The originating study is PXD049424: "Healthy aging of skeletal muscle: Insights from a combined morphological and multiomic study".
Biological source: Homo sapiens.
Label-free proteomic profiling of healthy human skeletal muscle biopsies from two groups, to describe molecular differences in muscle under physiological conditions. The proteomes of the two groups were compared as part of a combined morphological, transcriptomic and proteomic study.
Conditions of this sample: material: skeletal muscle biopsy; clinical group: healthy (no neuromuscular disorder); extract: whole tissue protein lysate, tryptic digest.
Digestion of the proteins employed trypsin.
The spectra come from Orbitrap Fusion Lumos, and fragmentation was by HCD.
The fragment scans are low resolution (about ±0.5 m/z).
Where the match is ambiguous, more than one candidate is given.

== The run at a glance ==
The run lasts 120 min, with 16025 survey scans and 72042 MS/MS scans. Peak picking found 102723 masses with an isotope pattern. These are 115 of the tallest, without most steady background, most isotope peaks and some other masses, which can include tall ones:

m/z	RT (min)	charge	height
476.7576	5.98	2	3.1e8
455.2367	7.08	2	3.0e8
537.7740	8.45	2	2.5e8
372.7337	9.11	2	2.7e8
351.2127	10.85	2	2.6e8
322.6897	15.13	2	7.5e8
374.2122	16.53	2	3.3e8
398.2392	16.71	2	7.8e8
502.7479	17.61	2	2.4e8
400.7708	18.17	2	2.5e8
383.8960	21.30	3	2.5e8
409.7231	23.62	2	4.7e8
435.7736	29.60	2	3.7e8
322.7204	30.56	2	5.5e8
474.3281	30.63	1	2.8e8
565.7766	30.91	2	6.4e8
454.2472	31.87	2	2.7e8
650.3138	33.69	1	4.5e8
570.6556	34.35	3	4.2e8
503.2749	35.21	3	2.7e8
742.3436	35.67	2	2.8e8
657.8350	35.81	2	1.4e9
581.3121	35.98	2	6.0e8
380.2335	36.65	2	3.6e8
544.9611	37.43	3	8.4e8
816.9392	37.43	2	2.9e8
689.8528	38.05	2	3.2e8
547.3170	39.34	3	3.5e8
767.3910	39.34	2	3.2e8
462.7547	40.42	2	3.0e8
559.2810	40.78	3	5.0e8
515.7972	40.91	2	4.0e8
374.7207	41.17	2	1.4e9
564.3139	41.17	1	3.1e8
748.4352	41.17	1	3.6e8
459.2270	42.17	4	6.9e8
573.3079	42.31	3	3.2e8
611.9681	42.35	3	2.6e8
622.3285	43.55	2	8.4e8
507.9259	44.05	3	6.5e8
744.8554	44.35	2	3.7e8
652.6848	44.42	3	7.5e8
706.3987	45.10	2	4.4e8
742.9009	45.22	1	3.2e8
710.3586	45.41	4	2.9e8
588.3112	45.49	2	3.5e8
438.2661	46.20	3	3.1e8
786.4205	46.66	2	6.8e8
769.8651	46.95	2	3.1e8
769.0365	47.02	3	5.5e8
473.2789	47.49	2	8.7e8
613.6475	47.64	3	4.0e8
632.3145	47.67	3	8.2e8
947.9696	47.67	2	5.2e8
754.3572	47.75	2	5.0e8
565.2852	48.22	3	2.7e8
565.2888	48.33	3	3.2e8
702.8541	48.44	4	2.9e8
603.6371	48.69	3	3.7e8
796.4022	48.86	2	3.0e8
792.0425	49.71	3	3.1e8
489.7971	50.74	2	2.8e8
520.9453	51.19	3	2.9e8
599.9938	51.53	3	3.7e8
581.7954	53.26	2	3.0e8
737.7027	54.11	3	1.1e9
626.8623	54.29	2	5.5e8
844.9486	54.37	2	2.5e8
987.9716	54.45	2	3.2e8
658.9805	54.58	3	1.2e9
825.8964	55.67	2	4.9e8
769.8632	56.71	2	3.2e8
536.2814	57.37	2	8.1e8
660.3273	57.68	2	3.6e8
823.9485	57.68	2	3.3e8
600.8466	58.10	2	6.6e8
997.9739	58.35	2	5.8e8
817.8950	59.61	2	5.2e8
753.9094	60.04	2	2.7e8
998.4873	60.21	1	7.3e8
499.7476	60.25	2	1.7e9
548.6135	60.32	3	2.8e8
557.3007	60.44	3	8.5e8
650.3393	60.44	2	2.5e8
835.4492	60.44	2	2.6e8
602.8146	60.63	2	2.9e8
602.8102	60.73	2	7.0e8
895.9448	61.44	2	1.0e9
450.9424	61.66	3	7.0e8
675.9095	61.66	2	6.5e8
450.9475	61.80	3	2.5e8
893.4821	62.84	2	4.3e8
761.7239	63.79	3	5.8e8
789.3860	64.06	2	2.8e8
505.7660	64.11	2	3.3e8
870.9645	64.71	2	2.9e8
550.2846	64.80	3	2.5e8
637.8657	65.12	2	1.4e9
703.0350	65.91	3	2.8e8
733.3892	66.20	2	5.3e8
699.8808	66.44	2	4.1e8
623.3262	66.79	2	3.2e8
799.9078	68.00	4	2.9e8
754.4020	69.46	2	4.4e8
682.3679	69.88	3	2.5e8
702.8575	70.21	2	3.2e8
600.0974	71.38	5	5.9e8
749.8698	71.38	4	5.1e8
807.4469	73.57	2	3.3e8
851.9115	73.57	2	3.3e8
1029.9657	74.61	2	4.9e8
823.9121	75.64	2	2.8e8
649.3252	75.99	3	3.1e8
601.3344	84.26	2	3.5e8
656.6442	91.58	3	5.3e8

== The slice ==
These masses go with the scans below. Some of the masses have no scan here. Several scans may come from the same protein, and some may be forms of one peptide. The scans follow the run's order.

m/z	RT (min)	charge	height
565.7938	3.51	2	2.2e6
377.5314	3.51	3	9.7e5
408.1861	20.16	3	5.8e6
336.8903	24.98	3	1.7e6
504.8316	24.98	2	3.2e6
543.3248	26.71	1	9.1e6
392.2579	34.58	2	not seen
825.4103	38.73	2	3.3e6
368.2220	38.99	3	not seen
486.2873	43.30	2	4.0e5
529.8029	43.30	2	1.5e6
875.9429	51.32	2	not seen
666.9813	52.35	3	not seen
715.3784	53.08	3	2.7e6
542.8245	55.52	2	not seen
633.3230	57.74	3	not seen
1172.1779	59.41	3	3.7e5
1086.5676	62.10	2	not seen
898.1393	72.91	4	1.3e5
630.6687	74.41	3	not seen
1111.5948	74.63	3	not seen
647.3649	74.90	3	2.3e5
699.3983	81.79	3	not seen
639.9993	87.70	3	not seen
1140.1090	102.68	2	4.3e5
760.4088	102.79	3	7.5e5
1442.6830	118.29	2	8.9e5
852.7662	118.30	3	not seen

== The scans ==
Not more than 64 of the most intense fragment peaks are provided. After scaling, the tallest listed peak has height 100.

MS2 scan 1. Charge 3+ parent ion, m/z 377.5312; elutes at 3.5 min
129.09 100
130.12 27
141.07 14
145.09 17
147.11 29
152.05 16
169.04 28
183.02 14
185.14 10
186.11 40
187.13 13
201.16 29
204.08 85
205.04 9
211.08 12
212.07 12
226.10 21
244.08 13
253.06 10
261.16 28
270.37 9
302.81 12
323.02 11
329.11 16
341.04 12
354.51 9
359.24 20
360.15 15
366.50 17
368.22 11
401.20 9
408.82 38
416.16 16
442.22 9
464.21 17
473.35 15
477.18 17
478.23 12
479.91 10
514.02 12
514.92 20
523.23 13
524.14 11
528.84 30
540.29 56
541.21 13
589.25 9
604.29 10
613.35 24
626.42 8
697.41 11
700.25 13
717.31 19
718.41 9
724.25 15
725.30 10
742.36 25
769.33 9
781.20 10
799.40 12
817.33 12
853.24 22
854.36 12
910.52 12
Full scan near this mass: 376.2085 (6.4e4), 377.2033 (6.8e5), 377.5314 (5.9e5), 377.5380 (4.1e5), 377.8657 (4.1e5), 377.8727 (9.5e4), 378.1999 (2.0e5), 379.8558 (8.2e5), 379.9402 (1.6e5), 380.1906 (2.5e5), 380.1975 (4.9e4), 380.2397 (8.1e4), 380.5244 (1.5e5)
Proposed peptide: GQEVIREDGK
Chance of being right: 0.99
Explained peaks: 147.11 (y1) | 204.08 (y2) | 604.29 (y5) | 302.81 (y5 2+) | 717.31 (y6) | 359.24 (y6 2+) | 408.82 (y7 2+) | 473.35 (y8 2+) | 186.11 (b2) | 129.09 (y1-H2O) | 169.04 (b2-NH3) | 464.21 (b8 2+ or y8-H2O 2+) | 718.41 (y6 M+1)

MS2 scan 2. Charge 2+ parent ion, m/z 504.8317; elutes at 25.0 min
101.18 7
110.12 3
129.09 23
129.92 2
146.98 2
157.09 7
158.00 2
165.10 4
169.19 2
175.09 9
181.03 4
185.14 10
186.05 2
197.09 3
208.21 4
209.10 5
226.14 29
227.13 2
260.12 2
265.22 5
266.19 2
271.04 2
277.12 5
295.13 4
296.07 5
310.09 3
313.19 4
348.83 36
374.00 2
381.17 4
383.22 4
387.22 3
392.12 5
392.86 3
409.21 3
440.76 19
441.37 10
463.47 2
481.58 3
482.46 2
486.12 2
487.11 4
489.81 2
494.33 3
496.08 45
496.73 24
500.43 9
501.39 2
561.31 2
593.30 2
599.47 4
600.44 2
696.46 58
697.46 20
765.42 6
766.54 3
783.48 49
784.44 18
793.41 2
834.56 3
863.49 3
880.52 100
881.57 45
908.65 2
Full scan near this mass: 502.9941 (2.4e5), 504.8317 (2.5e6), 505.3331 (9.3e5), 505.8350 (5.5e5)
Proposed peptide: KPSPVLVLR
Chance of being right: 0.99
Explained peaks: 175.09 (y1) | 387.22 (y3) | 500.43 (y4) | 599.47 (y5) | 696.46 (y6) | 348.83 (y6 2+) | 783.48 (y7) | 880.52 (y8) | 440.76 (y8 2+) | 226.14 (b2) | 313.19 (b3) | 834.56 (b8) | 157.09 (y1-H2O) | 765.42 (y7-H2O) | 863.49 (y8-NH3) | 208.21 (b2-H2O) | 209.10 (b2-NH3) | 295.13 (b3-H2O) | 296.07 (b3-NH3) | 101.18 (a1) | 496.08 (precursor-H2O 2+) | 496.73 (precursor-NH3 2+) | 501.39 (y4 M+1) | 600.44 (y5 M+1) | 697.46 (y6 M+1) | 784.44 (y7 M+1) | 881.57 (y8 M+1)

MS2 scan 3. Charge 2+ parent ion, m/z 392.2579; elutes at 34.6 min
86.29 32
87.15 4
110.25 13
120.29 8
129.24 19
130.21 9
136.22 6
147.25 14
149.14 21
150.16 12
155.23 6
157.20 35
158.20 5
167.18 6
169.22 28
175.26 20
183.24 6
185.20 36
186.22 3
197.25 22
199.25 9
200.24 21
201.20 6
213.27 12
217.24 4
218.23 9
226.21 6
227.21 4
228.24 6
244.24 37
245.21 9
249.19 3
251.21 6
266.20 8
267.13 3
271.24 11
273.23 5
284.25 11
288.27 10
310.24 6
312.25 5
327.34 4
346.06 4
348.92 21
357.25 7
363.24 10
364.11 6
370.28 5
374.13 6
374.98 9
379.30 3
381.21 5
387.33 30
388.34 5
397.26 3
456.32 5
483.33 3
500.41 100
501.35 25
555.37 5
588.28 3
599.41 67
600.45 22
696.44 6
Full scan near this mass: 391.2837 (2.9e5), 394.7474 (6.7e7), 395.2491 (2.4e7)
Compared with scan 2, the neutral mass is about 225.15 Da lighter. Recurring here: that scan's y1, y3, y4, y5, y6 and y6 2+.
Proposed peptide: SPVLVLR
Chance of being right: 0.99
Explained peaks: 175.26 (y1) | 288.27 (y2) | 387.33 (y3) | 500.41 (y4) | 599.41 (y5) | 696.44 (y6) | 348.92 (y6 2+) | 185.20 (b2) | 284.25 (b3) | 397.26 (b4) | 271.24 (y2-NH3) | 370.28 (y3-NH3) | 167.18 (b2-H2O) | 266.20 (b3-H2O) | 379.30 (b4-H2O) | 157.20 (a2) | 86.29 (imm(L/I)) | 388.34 (y3 M+1) | 501.35 (y4 M+1) | 600.45 (y5 M+1)

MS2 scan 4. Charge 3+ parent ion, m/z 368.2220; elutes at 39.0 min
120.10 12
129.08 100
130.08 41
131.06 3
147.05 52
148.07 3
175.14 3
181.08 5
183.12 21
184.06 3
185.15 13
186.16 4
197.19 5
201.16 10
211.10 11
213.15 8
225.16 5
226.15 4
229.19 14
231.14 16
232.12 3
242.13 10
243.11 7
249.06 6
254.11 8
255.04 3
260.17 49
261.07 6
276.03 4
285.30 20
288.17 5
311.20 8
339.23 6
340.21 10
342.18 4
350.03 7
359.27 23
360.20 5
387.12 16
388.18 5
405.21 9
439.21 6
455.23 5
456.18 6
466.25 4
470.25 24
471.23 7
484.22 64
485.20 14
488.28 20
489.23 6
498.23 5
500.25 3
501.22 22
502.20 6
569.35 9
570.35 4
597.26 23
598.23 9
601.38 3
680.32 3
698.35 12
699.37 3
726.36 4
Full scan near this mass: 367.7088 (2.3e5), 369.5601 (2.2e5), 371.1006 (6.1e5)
Proposed peptide: EFKPIEVLK
Chance of being right: 0.99
Explained peaks: 147.05 (y1) | 260.17 (y2) | 359.27 (y3) | 488.28 (y4) | 601.38 (y5) | 698.35 (y6) | 405.21 (b3) | 129.08 (y1-H2O) | 242.13 (y2-H2O) | 342.18 (y3-NH3) | 387.12 (b3-H2O) | 484.22 (b4-H2O) | 726.36 (b6-H2O) | 249.06 (a2) | 120.10 (imm(F)) | 360.20 (y3 M+1) | 485.20 (b4-H2O M+1) | 489.23 (y4 M+1) | 699.37 (y6 M+1)

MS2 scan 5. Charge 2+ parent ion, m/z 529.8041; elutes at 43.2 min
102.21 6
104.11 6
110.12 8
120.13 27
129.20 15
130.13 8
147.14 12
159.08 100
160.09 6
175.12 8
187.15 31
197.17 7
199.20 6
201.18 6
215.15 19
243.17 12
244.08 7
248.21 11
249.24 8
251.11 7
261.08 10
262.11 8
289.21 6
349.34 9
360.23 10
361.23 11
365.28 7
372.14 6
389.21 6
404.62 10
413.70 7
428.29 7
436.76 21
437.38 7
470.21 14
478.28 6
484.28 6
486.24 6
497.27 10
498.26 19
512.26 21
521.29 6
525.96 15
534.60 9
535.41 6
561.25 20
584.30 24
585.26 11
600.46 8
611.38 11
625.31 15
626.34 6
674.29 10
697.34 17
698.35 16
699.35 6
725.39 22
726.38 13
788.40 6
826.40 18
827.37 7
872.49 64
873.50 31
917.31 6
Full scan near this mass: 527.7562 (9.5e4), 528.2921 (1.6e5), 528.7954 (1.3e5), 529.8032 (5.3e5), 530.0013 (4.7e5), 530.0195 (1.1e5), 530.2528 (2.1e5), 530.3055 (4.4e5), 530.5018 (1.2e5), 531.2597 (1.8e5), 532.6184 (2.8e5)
Proposed peptide: SVFNLHITK
Chance of being right: 0.99
Explained peaks: 147.14 (y1) | 248.21 (y2) | 361.23 (y3) | 498.26 (y4) | 611.38 (y5) | 725.39 (y6) | 872.49 (y7) | 436.76 (y7 2+) | 486.24 (y8 2+) | 187.15 (b2) | 561.25 (b5) | 159.08 (a2) | 110.12 (imm(H)) | 120.13 (imm(F)) | 726.38 (y6 M+1) | 873.50 (y7 M+1)

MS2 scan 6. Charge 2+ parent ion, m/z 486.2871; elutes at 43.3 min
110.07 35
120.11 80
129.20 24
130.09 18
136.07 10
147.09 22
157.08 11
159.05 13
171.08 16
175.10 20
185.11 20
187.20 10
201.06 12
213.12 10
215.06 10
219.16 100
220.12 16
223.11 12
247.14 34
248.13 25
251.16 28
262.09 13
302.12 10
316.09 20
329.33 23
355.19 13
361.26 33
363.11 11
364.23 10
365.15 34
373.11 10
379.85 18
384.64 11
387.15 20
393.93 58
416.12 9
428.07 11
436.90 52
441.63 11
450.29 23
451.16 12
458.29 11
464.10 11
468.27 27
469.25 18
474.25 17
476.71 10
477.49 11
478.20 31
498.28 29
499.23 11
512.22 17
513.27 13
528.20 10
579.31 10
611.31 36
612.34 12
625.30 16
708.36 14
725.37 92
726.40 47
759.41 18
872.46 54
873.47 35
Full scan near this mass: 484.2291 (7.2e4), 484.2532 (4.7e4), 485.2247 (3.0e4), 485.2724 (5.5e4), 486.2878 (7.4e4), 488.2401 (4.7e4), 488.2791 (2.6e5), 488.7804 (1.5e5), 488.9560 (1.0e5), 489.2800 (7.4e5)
Relative to scan 5, the neutral mass is about 87.03 Da lighter. The two peak together, so the shorter may have broken off the longer in the ion source. Shared peaks include that scan's y1, y2, y3, y4, y6, y7 and y7 2+. Shifted by that mass: that scan's b5 to 474.25 (b4 here).
Proposed peptide: VFNLHITK
Chance of being right: 0.99
Explained peaks: 147.09 (y1) | 248.13 (y2) | 361.26 (y3) | 498.28 (y4) | 725.37 (y6) | 872.46 (y7) | 436.90 (y7 2+) | 247.14 (b2) | 474.25 (b4) | 708.36 (y6-NH3) | 219.16 (a2) | 611.31 (y5 or b5) | 477.49 (precursor-H2O 2+) | 110.07 (imm(H)) | 120.11 (imm(F)) | 499.23 (y4 M+1) | 726.40 (y6 M+1) | 873.47 (y7 M+1)

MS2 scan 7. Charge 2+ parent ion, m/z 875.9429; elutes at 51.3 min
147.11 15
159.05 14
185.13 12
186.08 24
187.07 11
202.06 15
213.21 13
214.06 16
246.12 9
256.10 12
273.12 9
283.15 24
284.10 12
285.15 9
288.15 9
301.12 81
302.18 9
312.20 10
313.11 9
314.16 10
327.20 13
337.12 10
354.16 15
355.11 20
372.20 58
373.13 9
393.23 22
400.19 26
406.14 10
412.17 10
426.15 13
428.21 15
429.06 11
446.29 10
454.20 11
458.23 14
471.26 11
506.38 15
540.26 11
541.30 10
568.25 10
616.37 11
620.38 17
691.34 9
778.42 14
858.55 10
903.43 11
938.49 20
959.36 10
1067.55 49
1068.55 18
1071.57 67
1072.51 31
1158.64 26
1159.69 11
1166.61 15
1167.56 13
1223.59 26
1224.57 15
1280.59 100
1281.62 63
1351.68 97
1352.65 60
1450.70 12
Proposed peptide: VSNVAGGVEC[+57.0215]SANLFVK
Chance of being right: 0.99
Explained peaks: 147.11 (y1) | 246.12 (y2) | 393.23 (y3) | 506.38 (y4) | 620.38 (y5) | 691.34 (y6) | 778.42 (y7) | 938.49 (y8) | 1067.55 (y9) | 1166.61 (y10) | 1223.59 (y11) | 1280.59 (y12) | 1351.68 (y13) | 1450.70 (y14) | 187.07 (b2) | 301.12 (b3) | 400.19 (b4) | 471.26 (b5) | 283.15 (b3-H2O) | 454.20 (b5-NH3) | 568.25 (b7-NH3) | 159.05 (a2) | 273.12 (a3) | 372.20 (a4) | 1068.55 (y9 M+1) | 1167.56 (y10 M+1) | 1224.57 (y11 M+1) | 1281.62 (y12 M+1) | 1352.65 (y13 M+1)

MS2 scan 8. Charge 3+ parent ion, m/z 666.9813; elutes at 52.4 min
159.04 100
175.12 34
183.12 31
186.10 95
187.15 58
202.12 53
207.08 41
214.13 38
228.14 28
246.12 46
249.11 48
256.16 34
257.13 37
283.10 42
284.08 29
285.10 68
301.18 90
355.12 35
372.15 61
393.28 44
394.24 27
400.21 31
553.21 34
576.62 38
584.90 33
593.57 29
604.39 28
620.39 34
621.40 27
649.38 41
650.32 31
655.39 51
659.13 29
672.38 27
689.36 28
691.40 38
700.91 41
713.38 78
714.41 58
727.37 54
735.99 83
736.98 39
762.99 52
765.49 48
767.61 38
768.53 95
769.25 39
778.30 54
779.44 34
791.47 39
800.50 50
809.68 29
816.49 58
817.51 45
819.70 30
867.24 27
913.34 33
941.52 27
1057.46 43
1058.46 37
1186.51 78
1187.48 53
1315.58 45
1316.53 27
Against scan 7, this peptide measures about 248.05 Da heavier. Shared peaks include that scan's b3, b4, y2, y3, y5 and y6. Shifted by that mass: scan 7's y8 to 1186.51, y9 to 1315.58.
Proposed peptide: VSNVAGGVEC[+305.0682]SANLFVK
Chance of being right: 0.90
Explained peaks: 246.12 (y2) | 393.28 (y3) | 620.39 (y5) | 691.40 (y6) | 1186.51 (y8) | 593.57 (y8 2+) | 1315.58 (y9) | 800.50 (y13 2+) | 301.18 (b3) | 400.21 (b4) | 228.14 (y2-H2O) | 941.52 (y16-H2O 2+) | 283.10 (b3-H2O) | 159.04 (a2) | 1187.48 (y8 M+1) | 1316.53 (y9 M+1)

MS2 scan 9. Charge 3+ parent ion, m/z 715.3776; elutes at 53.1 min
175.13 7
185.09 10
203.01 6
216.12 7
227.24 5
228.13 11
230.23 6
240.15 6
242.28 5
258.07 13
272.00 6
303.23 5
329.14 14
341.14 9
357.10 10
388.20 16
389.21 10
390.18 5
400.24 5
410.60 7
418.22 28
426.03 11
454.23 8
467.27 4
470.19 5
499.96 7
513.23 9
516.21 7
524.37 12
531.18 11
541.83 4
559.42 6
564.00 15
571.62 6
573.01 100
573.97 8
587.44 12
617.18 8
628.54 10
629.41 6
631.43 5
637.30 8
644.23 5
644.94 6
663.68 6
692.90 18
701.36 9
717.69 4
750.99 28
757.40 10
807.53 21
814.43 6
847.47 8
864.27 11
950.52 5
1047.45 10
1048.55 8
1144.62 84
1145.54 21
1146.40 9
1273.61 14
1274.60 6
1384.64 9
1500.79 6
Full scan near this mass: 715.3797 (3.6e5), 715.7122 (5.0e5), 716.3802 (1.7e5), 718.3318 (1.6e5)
Proposed peptide: DSSGALIVQEPPSFVTKPGSK
Chance of being right: 0.99
Explained peaks: 388.20 (y4) | 516.21 (y5) | 950.52 (y9) | 1047.45 (y10) | 524.37 (y10 2+) | 1144.62 (y11) | 573.01 (y11 2+) | 1273.61 (y12) | 637.30 (y12 2+) | 701.36 (y13 2+) | 1500.79 (y14) | 750.99 (y14 2+) | 807.53 (y15 2+) | 864.27 (y16 2+) | 203.01 (b2) | 418.22 (b5) | 531.18 (b6) | 644.23 (b7) | 216.12 (y2-H2O) | 564.00 (y11-H2O 2+) | 628.54 (y12-H2O 2+) | 1384.64 (y13-NH3) | 185.09 (b2-H2O) | 272.00 (b3-H2O) | 329.14 (b4-H2O) | 513.23 (b6-H2O) | 175.13 (a2) | 1048.55 (y10 M+1) | 1145.54 (y11 M+1) | 1274.60 (y12 M+1)

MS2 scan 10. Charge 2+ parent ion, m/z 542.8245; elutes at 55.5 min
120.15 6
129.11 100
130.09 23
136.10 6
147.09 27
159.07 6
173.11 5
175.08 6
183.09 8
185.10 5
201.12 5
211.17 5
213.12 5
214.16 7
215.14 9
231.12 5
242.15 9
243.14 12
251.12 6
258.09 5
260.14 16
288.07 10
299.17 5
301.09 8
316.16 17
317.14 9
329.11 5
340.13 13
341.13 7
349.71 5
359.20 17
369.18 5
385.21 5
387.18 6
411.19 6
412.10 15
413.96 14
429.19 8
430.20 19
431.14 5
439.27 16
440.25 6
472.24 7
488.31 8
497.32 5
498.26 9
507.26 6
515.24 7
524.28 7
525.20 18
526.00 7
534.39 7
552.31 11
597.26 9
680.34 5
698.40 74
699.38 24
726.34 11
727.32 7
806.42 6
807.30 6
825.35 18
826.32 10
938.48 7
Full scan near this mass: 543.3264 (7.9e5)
Compared with scan 4, the neutral mass is about 18.01 Da lighter. The peaks in common include scan 4's y1, y2, y4 and y6. Shifted by that mass: scan 4's b3 to 387.18.
Proposed peptide: E[-18.0106]FKPIEVLK
Chance of being right: 0.85
Explained peaks: 147.09 (y1) | 260.14 (y2) | 488.31 (y4) | 301.09 (y5 2+) | 698.40 (y6) | 349.71 (y6 2+) | 413.96 (y7 2+) | 387.18 (b3) | 597.26 (b5) | 726.34 (b6) | 825.35 (b7) | 938.48 (b8) | 129.11 (y1-H2O) | 242.15 (y2-H2O) | 243.14 (y2-NH3) | 680.34 (y6-H2O) | 369.18 (b3-H2O) | 231.12 (a2) | 359.20 (y3 or a3) | 120.15 (imm(F)) | 699.38 (y6 M+1) | 727.32 (b6 M+1) | 826.32 (b7 M+1)

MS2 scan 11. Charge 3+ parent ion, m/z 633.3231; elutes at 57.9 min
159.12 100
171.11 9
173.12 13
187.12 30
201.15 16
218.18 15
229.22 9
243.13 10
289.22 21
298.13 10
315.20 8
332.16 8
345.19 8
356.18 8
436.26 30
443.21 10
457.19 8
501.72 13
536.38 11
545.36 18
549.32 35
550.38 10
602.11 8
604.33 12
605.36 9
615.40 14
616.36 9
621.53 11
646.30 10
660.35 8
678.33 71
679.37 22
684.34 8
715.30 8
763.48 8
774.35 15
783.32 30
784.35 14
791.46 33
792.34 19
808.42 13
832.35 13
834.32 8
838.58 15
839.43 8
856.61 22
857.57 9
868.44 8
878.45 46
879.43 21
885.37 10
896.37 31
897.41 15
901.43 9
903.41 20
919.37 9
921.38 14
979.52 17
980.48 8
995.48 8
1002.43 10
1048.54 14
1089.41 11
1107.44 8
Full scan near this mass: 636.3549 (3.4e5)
Proposed peptide: SVWKDDTSTSLELFAAK
Chance of being right: 0.99
Explained peaks: 218.18 (y2) | 289.22 (y3) | 436.26 (y4) | 549.32 (y5) | 678.33 (y6) | 791.46 (y7) | 878.45 (y8) | 979.52 (y9) | 763.48 (y14 2+) | 856.61 (y15 2+) | 187.12 (b2) | 832.35 (b7) | 919.37 (b8) | 1107.44 (b10) | 201.15 (y2-NH3) | 660.35 (y6-H2O) | 901.43 (b8-H2O) | 1002.43 (b9-H2O) | 501.72 (b9-H2O 2+) | 545.36 (b10-H2O 2+) | 345.19 (a3) | 159.12 (imm(W)) | 550.38 (y5 M+1) | 679.37 (y6 M+1) | 792.34 (y7 M+1) | 879.43 (y8 M+1) | 980.48 (y9 M+1)

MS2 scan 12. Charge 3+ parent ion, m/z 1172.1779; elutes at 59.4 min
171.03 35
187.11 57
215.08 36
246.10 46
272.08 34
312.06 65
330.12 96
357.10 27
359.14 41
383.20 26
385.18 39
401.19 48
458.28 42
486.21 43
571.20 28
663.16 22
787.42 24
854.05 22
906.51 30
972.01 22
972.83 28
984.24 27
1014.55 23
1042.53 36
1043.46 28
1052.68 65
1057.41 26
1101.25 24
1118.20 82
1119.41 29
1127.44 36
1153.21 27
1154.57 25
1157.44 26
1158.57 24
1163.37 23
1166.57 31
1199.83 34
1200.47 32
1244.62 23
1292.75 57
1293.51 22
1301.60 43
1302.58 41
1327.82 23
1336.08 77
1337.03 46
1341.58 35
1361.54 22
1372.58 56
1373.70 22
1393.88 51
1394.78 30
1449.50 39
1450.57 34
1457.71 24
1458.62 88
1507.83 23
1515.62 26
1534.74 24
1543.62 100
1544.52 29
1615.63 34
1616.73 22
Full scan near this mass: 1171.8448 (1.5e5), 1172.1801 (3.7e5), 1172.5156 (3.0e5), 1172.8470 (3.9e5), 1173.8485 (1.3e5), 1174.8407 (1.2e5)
Proposed peptide: LTDVGIEDSGEYMC[+57.0215]EAQN[+0.9840]EAGSDHC[+57.0215]SSIVIVK
Chance of being right: 0.40
Runners-up: LTDVGIEDSGEYMC[+57.0215]EAQ[+0.9840]NEAGSDHC[+57.0215]SSIVIVK - 0.30
The fragments leave the site open.
Explained peaks, assuming the first: 246.10 (y2) | 359.14 (y3) | 458.28 (y4) | 1042.53 (y9) | 1157.44 (y10) | 1244.62 (y11) | 1301.60 (y12) | 1372.58 (y13) | 1616.73 (y15) | 1052.68 (y19 2+) | 1118.20 (y20 2+) | 1199.83 (y21 2+) | 1393.88 (y25 2+) | 1458.62 (y26 2+) | 1515.62 (y27 2+) | 1543.62 (y28 2+) | 215.08 (b2) | 330.12 (b3) | 486.21 (b5) | 1534.74 (y28-H2O 2+) | 312.06 (b3-H2O) | 187.11 (a2) | 571.20 (a6 or y5) | 972.83 (y18 2+ or y26 3+) | 1043.46 (y9 M+1) | 1158.57 (y10 M+1) | 1302.58 (y12 M+1) | 1373.70 (y13 M+1)

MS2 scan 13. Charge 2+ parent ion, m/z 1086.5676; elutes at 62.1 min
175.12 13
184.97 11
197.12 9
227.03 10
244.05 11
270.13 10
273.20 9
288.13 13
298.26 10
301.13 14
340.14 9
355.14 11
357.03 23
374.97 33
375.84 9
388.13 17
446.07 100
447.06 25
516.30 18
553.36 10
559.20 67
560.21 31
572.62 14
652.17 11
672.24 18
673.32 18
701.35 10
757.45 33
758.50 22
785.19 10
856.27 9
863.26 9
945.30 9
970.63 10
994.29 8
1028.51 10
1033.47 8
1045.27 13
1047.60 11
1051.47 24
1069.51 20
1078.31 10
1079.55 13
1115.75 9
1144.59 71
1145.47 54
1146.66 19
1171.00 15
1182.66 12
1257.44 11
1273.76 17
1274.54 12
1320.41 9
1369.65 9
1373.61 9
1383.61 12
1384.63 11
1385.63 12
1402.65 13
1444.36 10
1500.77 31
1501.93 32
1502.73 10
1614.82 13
Against scan 9, this peptide measures about 28.01 Da heavier. The peaks in common include that scan's y4, y5, y10, y11, y12, y13 2+ and y14. Moved by the same mass: that scan's b5 to 446.07, b6 to 559.20, b7 to 672.24.
Proposed peptide: [+27.9949]-DSSGALIVQEPPSFVTKPGSK
Chance of being right: 0.85
Explained peaks: 388.13 (y4) | 516.30 (y5) | 1047.60 (y10) | 1144.59 (y11) | 1273.76 (y12) | 701.35 (y13 2+) | 1500.77 (y14) | 374.97 (b4) | 446.07 (b5) | 559.20 (b6) | 672.24 (b7) | 1028.51 (b10) | 273.20 (y3-H2O) | 357.03 (b4-H2O) | 375.84 (b4 M+1) | 447.06 (b5 M+1) | 560.21 (b6 M+1) | 1145.47 (y11 M+1) | 1501.93 (y14 M+1)

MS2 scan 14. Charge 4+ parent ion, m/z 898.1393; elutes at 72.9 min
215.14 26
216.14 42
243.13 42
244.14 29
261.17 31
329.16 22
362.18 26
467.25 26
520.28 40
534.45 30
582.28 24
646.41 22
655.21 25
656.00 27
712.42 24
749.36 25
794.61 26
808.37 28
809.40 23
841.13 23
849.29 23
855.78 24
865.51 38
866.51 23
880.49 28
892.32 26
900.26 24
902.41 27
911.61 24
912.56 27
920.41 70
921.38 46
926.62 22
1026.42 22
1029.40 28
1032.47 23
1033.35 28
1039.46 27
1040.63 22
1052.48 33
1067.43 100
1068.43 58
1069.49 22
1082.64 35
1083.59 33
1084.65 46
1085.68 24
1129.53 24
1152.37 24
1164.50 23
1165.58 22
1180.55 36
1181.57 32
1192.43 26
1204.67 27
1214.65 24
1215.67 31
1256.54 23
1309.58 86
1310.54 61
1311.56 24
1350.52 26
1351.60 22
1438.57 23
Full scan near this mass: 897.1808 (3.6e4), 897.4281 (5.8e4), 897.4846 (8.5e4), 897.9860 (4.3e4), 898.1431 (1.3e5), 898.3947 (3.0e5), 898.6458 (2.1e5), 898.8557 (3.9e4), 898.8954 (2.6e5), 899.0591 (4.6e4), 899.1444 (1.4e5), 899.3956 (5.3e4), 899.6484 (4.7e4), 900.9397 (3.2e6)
Proposed peptide: FSFHDNTAFLEISQLEGTDSGTYTC[+305.0682]SATNK
Chance of being right: 0.40
Explained peaks: 261.17 (y2) | 362.18 (y3) | 520.28 (y5) | 1029.40 (y7) | 1192.43 (y8) | 1350.52 (y10) | 1084.65 (y18 2+) | 849.29 (b7) | 1067.43 (b9) | 534.45 (b9 2+) | 1180.55 (b10) | 1309.58 (b11) | 655.21 (b11 2+) | 243.13 (y2-H2O) | 902.41 (b8-H2O) | 1039.46 (a9) | 920.41 (b8 or y15 2+) | 1068.43 (b9 M+1) | 1181.57 (b10 M+1) | 1310.54 (b11 M+1) | 1351.60 (y10 M+1)

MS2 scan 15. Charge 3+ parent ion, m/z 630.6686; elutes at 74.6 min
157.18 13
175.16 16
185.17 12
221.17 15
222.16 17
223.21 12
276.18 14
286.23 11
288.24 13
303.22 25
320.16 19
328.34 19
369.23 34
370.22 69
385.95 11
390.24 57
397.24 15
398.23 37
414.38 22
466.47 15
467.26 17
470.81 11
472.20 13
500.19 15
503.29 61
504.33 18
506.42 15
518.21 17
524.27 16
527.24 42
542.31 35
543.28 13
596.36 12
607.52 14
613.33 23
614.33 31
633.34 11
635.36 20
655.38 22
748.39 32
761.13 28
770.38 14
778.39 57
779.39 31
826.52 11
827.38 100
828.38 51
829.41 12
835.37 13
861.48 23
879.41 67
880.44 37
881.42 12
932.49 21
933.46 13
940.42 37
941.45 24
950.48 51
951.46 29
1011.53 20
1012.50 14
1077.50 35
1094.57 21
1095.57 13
Proposed peptide: HGISFIDGLATFQISGAR
Chance of being right: 0.99
Explained peaks: 175.16 (y1) | 303.22 (y3) | 390.24 (y4) | 503.29 (y5) | 778.39 (y7) | 879.41 (y8) | 950.48 (y9) | 748.39 (y14 2+) | 542.31 (b5) | 655.38 (b6) | 328.34 (b6 2+) | 770.38 (b7) | 385.95 (b7 2+) | 827.38 (b8) | 414.38 (b8 2+) | 940.42 (b9) | 470.81 (b9 2+) | 1011.53 (b10) | 506.42 (b10 2+) | 613.33 (y6-H2O) | 614.33 (y6-NH3) | 861.48 (y8-H2O) | 932.49 (y9-H2O) | 524.27 (b5-H2O) | 1094.57 (b11-H2O) | 504.33 (y5 M+1) | 543.28 (b5 M+1) | 779.39 (y7 M+1) | 828.38 (b8 M+1) | 880.44 (y8 M+1) | 933.46 (y9-H2O M+1) | 941.45 (b9 M+1) | 951.46 (y9 M+1) | 1012.50 (b10 M+1) | 1095.57 (b11-H2O M+1)

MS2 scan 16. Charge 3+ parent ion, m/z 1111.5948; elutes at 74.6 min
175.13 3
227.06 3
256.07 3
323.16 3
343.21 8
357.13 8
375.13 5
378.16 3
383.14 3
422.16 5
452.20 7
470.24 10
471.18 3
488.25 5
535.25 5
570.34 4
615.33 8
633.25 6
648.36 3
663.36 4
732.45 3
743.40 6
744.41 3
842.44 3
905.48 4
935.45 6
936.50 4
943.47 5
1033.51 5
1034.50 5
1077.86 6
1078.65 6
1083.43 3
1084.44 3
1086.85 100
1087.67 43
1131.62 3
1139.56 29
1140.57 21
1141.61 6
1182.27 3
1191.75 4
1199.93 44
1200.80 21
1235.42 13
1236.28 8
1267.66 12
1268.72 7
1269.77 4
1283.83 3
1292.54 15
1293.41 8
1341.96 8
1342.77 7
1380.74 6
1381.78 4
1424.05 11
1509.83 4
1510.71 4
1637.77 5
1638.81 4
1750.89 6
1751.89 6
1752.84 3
Proposed peptide: SSVTLYVNAPEPPQVLQELQPVTVQSGKPAR
Chance of being right: 0.90
Explained peaks: 343.21 (y3) | 615.33 (y6) | 743.40 (y7) | 842.44 (y8) | 943.47 (y9) | 1139.56 (y11) | 570.34 (y11 2+) | 1267.66 (y12) | 1380.74 (y13) | 1509.83 (y14) | 1637.77 (y15) | 1750.89 (y16) | 1086.85 (y20 2+) | 1199.93 (y22 2+) | 1235.42 (y23 2+) | 1292.54 (y24 2+) | 1341.96 (y25 2+) | 375.13 (b4) | 488.25 (b5) | 935.45 (b9) | 1033.51 (b19 2+) | 256.07 (b3-H2O) | 357.13 (b4-H2O) | 470.24 (b5-H2O) | 633.25 (b6-H2O) | 744.41 (y7 M+1) | 936.50 (b9 M+1) | 1140.57 (y11 M+1) | 1268.72 (y12 M+1) | 1381.78 (y13 M+1) | 1510.71 (y14 M+1) | 1638.81 (y15 M+1) | 1751.89 (y16 M+1)

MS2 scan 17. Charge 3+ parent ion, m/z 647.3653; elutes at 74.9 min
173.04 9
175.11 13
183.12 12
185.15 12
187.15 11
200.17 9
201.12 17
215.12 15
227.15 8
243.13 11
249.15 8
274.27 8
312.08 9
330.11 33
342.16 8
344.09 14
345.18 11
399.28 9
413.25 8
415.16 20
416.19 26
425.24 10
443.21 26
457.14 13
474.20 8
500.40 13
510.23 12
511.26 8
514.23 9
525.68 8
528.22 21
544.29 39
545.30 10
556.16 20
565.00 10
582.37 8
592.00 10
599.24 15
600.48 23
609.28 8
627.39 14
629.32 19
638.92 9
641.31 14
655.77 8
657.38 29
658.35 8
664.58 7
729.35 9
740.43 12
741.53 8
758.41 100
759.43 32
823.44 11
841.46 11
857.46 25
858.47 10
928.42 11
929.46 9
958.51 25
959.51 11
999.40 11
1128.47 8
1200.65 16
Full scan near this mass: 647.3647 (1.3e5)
Proposed peptide: VDDLIALGGQTVTLQAAVR
Chance of being right: 0.99
Explained peaks: 175.11 (y1) | 274.27 (y2) | 345.18 (y3) | 173.04 (y3 2+) | 416.19 (y4) | 544.29 (y5) | 657.38 (y6) | 758.41 (y7) | 857.46 (y8) | 958.51 (y9) | 1200.65 (y12) | 215.12 (b2) | 330.11 (b3) | 443.21 (b4) | 627.39 (b6) | 312.08 (b3-H2O) | 425.24 (b4-H2O) | 609.28 (b6-H2O) | 187.15 (a2) | 415.16 (a4) | 399.28 (y4-NH3 or b8 2+) | 592.00 (b12 2+ or y12-H2O 2+) | 740.43 (b7 or y7-H2O) | 641.31 (precursor-H2O 3+) | 545.30 (y5 M+1) | 658.35 (y6 M+1) | 759.43 (y7 M+1) | 858.47 (y8 M+1) | 959.51 (y9 M+1)

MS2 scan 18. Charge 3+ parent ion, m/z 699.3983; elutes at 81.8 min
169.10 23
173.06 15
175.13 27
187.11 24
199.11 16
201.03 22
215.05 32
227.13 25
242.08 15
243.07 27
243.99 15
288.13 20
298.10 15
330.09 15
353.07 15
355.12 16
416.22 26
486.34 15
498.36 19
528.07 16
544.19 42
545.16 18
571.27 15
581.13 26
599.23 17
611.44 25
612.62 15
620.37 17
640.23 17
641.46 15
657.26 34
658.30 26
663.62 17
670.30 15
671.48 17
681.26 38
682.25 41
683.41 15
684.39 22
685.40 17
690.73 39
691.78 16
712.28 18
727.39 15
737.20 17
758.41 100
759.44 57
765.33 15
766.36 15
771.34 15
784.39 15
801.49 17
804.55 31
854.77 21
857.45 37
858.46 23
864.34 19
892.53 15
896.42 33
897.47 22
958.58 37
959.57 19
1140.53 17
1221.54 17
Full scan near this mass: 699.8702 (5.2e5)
Compared with scan 17, the neutral mass is about 156.10 Da heavier. The peaks in common include scan 17's y1, y3 2+, y4, y5, y7, y8 and y9. Moved by the same mass: that scan's b4 to 599.23 (b5 here).
Proposed peptide: [+27.9949]-KVDDLIALGGQTVTLQAAVR
Chance of being right: 0.55
Runners-up: K[+27.9949]VDDLIALGGQTVTLQAAVR - 0.20
The fragments leave the site open.
Explained peaks, assuming the first: 175.13 (y1) | 173.06 (y3 2+) | 416.22 (y4) | 544.19 (y5) | 758.41 (y7) | 857.45 (y8) | 958.58 (y9) | 599.23 (b5) | 712.28 (b6) | 896.42 (b8) | 620.37 (b12 2+) | 670.30 (b13 2+) | 353.07 (b3-H2O) | 765.33 (b7-H2O) | 766.36 (b7-NH3) | 611.44 (b12-H2O 2+) | 571.27 (a5) | 657.26 (y6 or y13 2+) | 545.16 (y5 M+1) | 759.44 (y7 M+1) | 858.46 (y8 M+1) | 897.47 (b8 M+1) | 959.57 (y9 M+1)

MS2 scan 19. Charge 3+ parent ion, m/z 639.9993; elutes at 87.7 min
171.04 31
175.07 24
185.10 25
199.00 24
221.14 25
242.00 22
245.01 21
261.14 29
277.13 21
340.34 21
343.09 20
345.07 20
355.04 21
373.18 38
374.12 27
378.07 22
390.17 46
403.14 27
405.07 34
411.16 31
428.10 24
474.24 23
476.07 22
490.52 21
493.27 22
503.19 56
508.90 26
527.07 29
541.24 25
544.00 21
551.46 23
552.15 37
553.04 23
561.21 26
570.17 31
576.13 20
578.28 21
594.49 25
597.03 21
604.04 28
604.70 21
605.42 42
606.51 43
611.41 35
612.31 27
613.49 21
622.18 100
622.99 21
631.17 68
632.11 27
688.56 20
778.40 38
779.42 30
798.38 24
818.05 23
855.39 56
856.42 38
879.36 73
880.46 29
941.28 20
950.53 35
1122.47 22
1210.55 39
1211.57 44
Relative to scan 15, this peptide measures about 27.99 Da heavier. The peaks in common include scan 15's y1, y4, y5, y7, y8 and y9. Moved by the same mass, divided by the ion's charge: scan 15's b5 to 570.17, b7 to 798.38, b8 to 855.39, b8 2+ to 428.10.
Proposed peptide: [+27.9949]-HGISFIDGLATFQISGAR
Chance of being right: 0.75
Runners-up: HGIS[+27.9949]FIDGLATFQISGAR - 0.15
The fragments leave the site open.
Explained peaks, assuming the first: 175.07 (y1) | 390.17 (y4) | 503.19 (y5) | 631.17 (y6) | 778.40 (y7) | 879.36 (y8) | 950.53 (y9) | 561.21 (y11 2+) | 570.17 (b5) | 798.38 (b7) | 855.39 (b8) | 428.10 (b8 2+) | 552.15 (b5-H2O) | 1122.47 (b11-H2O) | 632.11 (y6 M+1) | 856.42 (b8 M+1) | 880.46 (y8 M+1)

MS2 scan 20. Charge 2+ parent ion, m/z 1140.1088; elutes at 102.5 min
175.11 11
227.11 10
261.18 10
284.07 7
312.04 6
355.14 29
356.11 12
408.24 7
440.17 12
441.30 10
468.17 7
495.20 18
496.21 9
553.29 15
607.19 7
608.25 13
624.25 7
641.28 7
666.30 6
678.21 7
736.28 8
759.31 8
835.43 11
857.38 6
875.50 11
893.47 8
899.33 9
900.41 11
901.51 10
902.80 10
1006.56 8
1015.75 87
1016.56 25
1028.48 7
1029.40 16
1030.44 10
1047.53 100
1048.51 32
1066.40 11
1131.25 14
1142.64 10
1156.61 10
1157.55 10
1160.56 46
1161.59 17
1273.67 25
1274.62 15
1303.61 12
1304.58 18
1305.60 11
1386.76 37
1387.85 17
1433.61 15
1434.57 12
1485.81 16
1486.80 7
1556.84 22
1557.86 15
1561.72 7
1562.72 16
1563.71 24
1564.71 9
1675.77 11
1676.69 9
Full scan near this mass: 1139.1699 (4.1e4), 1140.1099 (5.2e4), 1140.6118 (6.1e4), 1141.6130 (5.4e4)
Proposed peptide: MSFSNGVAVLIIPDVQISFGGK
Chance of being right: 0.99
Explained peaks: 261.18 (y3) | 408.24 (y4) | 495.20 (y5) | 608.25 (y6) | 736.28 (y7) | 835.43 (y8) | 1047.53 (y10) | 1160.56 (y11) | 1273.67 (y12) | 1386.76 (y13) | 1485.81 (y14) | 1556.84 (y15) | 857.38 (y17 2+) | 624.25 (b6) | 893.47 (b9) | 1006.56 (b10) | 1029.40 (y10-H2O) | 1142.64 (y11-H2O) | 607.19 (b6-NH3) | 875.50 (b9-H2O) | 1131.25 (precursor-H2O 2+) | 1048.51 (y10 M+1) | 1161.59 (y11 M+1) | 1274.62 (y12 M+1) | 1387.85 (y13 M+1) | 1486.80 (y14 M+1) | 1557.86 (y15 M+1)

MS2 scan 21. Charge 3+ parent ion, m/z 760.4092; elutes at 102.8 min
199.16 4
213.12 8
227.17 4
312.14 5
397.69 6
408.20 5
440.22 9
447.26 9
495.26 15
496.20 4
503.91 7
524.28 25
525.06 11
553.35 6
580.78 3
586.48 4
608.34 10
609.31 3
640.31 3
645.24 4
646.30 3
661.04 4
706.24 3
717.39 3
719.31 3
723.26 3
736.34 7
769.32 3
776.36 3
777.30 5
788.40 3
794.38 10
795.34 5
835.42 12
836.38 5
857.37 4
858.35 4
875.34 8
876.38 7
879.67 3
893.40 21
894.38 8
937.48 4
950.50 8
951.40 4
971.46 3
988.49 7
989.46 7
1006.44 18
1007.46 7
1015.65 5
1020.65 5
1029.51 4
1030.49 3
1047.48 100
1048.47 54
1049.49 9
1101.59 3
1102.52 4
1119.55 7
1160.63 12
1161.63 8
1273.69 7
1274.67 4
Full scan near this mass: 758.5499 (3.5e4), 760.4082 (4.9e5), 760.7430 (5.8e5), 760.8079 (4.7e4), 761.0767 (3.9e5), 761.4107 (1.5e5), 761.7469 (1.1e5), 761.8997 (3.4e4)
The same neutral mass as scan 20, in a different charge state and at about the same time. Shared peaks include that scan's y4, y5, y6, y7, y8, y10, y11 and y12.
Proposed peptide: MSFSNGVAVLIIPDVQISFGGK
Chance of being right: 0.99
Explained peaks: 408.20 (y4) | 495.26 (y5) | 608.34 (y6) | 736.34 (y7) | 835.42 (y8) | 950.50 (y9) | 1047.48 (y10) | 524.28 (y10 2+) | 1160.63 (y11) | 580.78 (y11 2+) | 1273.69 (y12) | 723.26 (b7) | 794.38 (b8) | 893.40 (b9) | 447.26 (b9 2+) | 1006.44 (b10) | 1119.55 (b11) | 719.31 (y7-NH3) | 706.24 (b7-NH3) | 776.36 (b8-H2O) | 777.30 (b8-NH3) | 875.34 (b9-H2O) | 988.49 (b10-H2O) | 1101.59 (b11-H2O) | 1102.52 (b11-NH3) | 496.20 (y5 M+1) | 609.31 (y6 M+1) | 795.34 (b8 M+1) | 894.38 (b9 M+1) | 951.40 (y9 M+1) | 1007.46 (b10 M+1) | 1048.47 (y10 M+1) | 1161.63 (y11 M+1) | 1274.67 (y12 M+1)

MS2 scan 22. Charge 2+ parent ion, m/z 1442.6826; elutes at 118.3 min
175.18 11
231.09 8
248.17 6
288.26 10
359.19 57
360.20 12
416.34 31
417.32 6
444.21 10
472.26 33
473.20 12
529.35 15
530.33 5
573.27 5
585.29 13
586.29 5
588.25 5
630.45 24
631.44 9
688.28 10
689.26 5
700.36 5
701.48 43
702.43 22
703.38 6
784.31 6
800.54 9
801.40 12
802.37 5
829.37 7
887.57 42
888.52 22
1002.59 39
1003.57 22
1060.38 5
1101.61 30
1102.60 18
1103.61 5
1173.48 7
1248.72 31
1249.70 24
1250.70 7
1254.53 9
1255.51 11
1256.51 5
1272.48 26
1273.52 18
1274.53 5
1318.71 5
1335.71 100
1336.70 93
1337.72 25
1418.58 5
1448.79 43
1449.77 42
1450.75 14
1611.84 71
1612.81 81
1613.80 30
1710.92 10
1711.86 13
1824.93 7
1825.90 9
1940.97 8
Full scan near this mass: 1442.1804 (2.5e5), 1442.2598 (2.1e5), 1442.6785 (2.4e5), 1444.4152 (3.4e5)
Proposed peptide: DDQILDEDDN[+0.9840]VYISFVDSVATLQIR
Chance of being right: 0.25
Runners-up: DDQILDEDDNVYISFVDSVATLQIR isolated at M+1 - 0.10
A deamidated peptide is hard to tell from a heavier isotope of the unmodified one.
Explained peaks, assuming the first: 175.18 (y1) | 288.26 (y2) | 416.34 (y3) | 529.35 (y4) | 630.45 (y5) | 701.48 (y6) | 800.54 (y7) | 887.57 (y8) | 1002.59 (y9) | 1101.61 (y10) | 1248.72 (y11) | 1335.71 (y12) | 1448.79 (y13) | 1611.84 (y14) | 1710.92 (y15) | 1825.90 (y16) | 1940.97 (y17) | 231.09 (b2) | 359.19 (b3) | 472.26 (b4) | 585.29 (b5) | 700.36 (b6) | 829.37 (b7) | 1273.52 (b11) | 1255.51 (b11-H2O) | 1418.58 (b12-H2O) | 444.21 (a4) | 801.40 (a7) | 360.20 (b3 M+1) | 417.32 (y3 M+1) | 473.20 (b4 M+1) | 530.33 (y4 M+1) | 586.29 (b5 M+1) | 631.44 (y5 M+1) | 702.43 (y6 M+1) | 888.52 (y8 M+1) | 1003.57 (y9 M+1) | 1102.60 (y10 M+1) | 1249.70 (y11 M+1) | 1274.53 (b11 M+1) | 1336.70 (y12 M+1) | 1449.77 (y13 M+1) | 1612.81 (y14 M+1) | 1711.86 (y15 M+1)

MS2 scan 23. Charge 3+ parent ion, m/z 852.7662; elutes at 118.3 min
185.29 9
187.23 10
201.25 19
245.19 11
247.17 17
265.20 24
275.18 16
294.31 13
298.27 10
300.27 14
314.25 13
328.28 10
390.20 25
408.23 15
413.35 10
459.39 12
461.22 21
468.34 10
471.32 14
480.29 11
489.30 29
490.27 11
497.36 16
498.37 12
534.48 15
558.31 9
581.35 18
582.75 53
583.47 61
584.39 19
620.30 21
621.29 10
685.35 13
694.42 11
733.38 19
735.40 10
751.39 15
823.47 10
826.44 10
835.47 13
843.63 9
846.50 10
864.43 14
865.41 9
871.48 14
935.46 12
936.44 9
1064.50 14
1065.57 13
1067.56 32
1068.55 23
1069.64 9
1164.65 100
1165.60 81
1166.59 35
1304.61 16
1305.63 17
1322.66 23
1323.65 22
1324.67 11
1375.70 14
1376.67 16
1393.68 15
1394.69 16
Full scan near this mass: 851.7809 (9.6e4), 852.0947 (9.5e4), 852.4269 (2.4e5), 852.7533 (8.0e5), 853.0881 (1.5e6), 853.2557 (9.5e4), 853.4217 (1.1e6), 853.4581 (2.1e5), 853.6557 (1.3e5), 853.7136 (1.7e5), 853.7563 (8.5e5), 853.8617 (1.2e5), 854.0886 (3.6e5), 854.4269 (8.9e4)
Proposed peptide: EYDVMLLAEVAGTPPFEITWFK
Chance of being right: 0.99
Explained peaks: 294.31 (y2) | 480.29 (y3) | 581.35 (y4) | 694.42 (y5) | 823.47 (y6) | 1067.56 (y8) | 534.48 (y8 2+) | 1164.65 (y9) | 1322.66 (y11) | 1393.68 (y12) | 408.23 (b3) | 751.39 (b6) | 864.43 (b7) | 935.46 (b8) | 1064.50 (b9) | 275.18 (b2-H2O) | 390.20 (b3-H2O) | 489.30 (b4-H2O) | 620.30 (b5-H2O) | 733.38 (b6-H2O) | 265.20 (a2) | 582.75 (y9 2+ or b10 2+) | 490.27 (b4-H2O M+1) | 621.29 (b5-H2O M+1) | 865.41 (b7 M+1) | 1068.55 (y8 M+1) | 1165.60 (y9 M+1) | 1323.65 (y11 M+1) | 1394.69 (y12 M+1)

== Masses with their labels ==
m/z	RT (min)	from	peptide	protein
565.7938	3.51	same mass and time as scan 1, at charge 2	GQEVIREDGK	TTN
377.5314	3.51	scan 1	GQEVIREDGK	TTN
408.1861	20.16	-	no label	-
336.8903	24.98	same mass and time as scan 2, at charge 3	KPSPVLVLR	TTN
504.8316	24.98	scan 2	KPSPVLVLR	TTN
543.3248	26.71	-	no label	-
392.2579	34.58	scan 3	SPVLVLR	TTN
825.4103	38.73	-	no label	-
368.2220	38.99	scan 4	EFKPIEVLK	TTN
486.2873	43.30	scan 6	VFNLHITK	TTN
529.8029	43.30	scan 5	SVFNLHITK	TTN
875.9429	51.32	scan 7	VSNVAGGVEC[+57.0215]SANLFVK	TTN
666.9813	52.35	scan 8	VSNVAGGVEC[+305.0682]SANLFVK	TTN
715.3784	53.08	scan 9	DSSGALIVQEPPSFVTKPGSK	TTN
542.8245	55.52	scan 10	E[-18.0106]FKPIEVLK	TTN
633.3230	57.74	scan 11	SVWKDDTSTSLELFAAK	TTN
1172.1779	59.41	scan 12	LTDVGIEDSGEYMC[+57.0215]EAQN[+0.9840]EAGSDHC[+57.0215]SSIVIVK (only a guess)	TTN, if the peptide is right
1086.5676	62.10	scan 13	[+27.9949]-DSSGALIVQEPPSFVTKPGSK	TTN
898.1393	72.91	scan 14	FSFHDNTAFLEISQLEGTDSGTYTC[+305.0682]SATNK (only a guess)	TTN, if the peptide is right
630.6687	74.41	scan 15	HGISFIDGLATFQISGAR	TTN
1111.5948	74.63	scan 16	SSVTLYVNAPEPPQVLQELQPVTVQSGKPAR	TTN
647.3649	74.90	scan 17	VDDLIALGGQTVTLQAAVR	TTN
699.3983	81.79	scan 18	[+27.9949]-KVDDLIALGGQTVTLQAAVR (uncertain)	TTN, if the peptide is right
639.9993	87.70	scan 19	[+27.9949]-HGISFIDGLATFQISGAR (site uncertain)	TTN
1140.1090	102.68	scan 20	MSFSNGVAVLIIPDVQISFGGK	TTN
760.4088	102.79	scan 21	MSFSNGVAVLIIPDVQISFGGK	TTN
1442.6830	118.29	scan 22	DDQILDEDDN[+0.9840]VYISFVDSVATLQIR (only a guess)	TTN, if the peptide is right
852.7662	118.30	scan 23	EYDVMLLAEVAGTPPFEITWFK	TTN

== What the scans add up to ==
- Scans 1, 2, 3, 4, 5, 6, 7, 8, 9, 10, 11, 13, 15, 16, 17, 19, 20, 21 and 23: 14 peptides of Titin (TTN, Q8WZ42). These scans cover residues 3227-3257, 4857-4875, 4887-4896, 4899-4920, 5122-5142, 5207-5223, 5325-5355, 5742-5758, 5793-5801, 5835-5852 and 5935-5943 of its 34350 residues. Scans 12, 14, 18 and 22 may belong here too.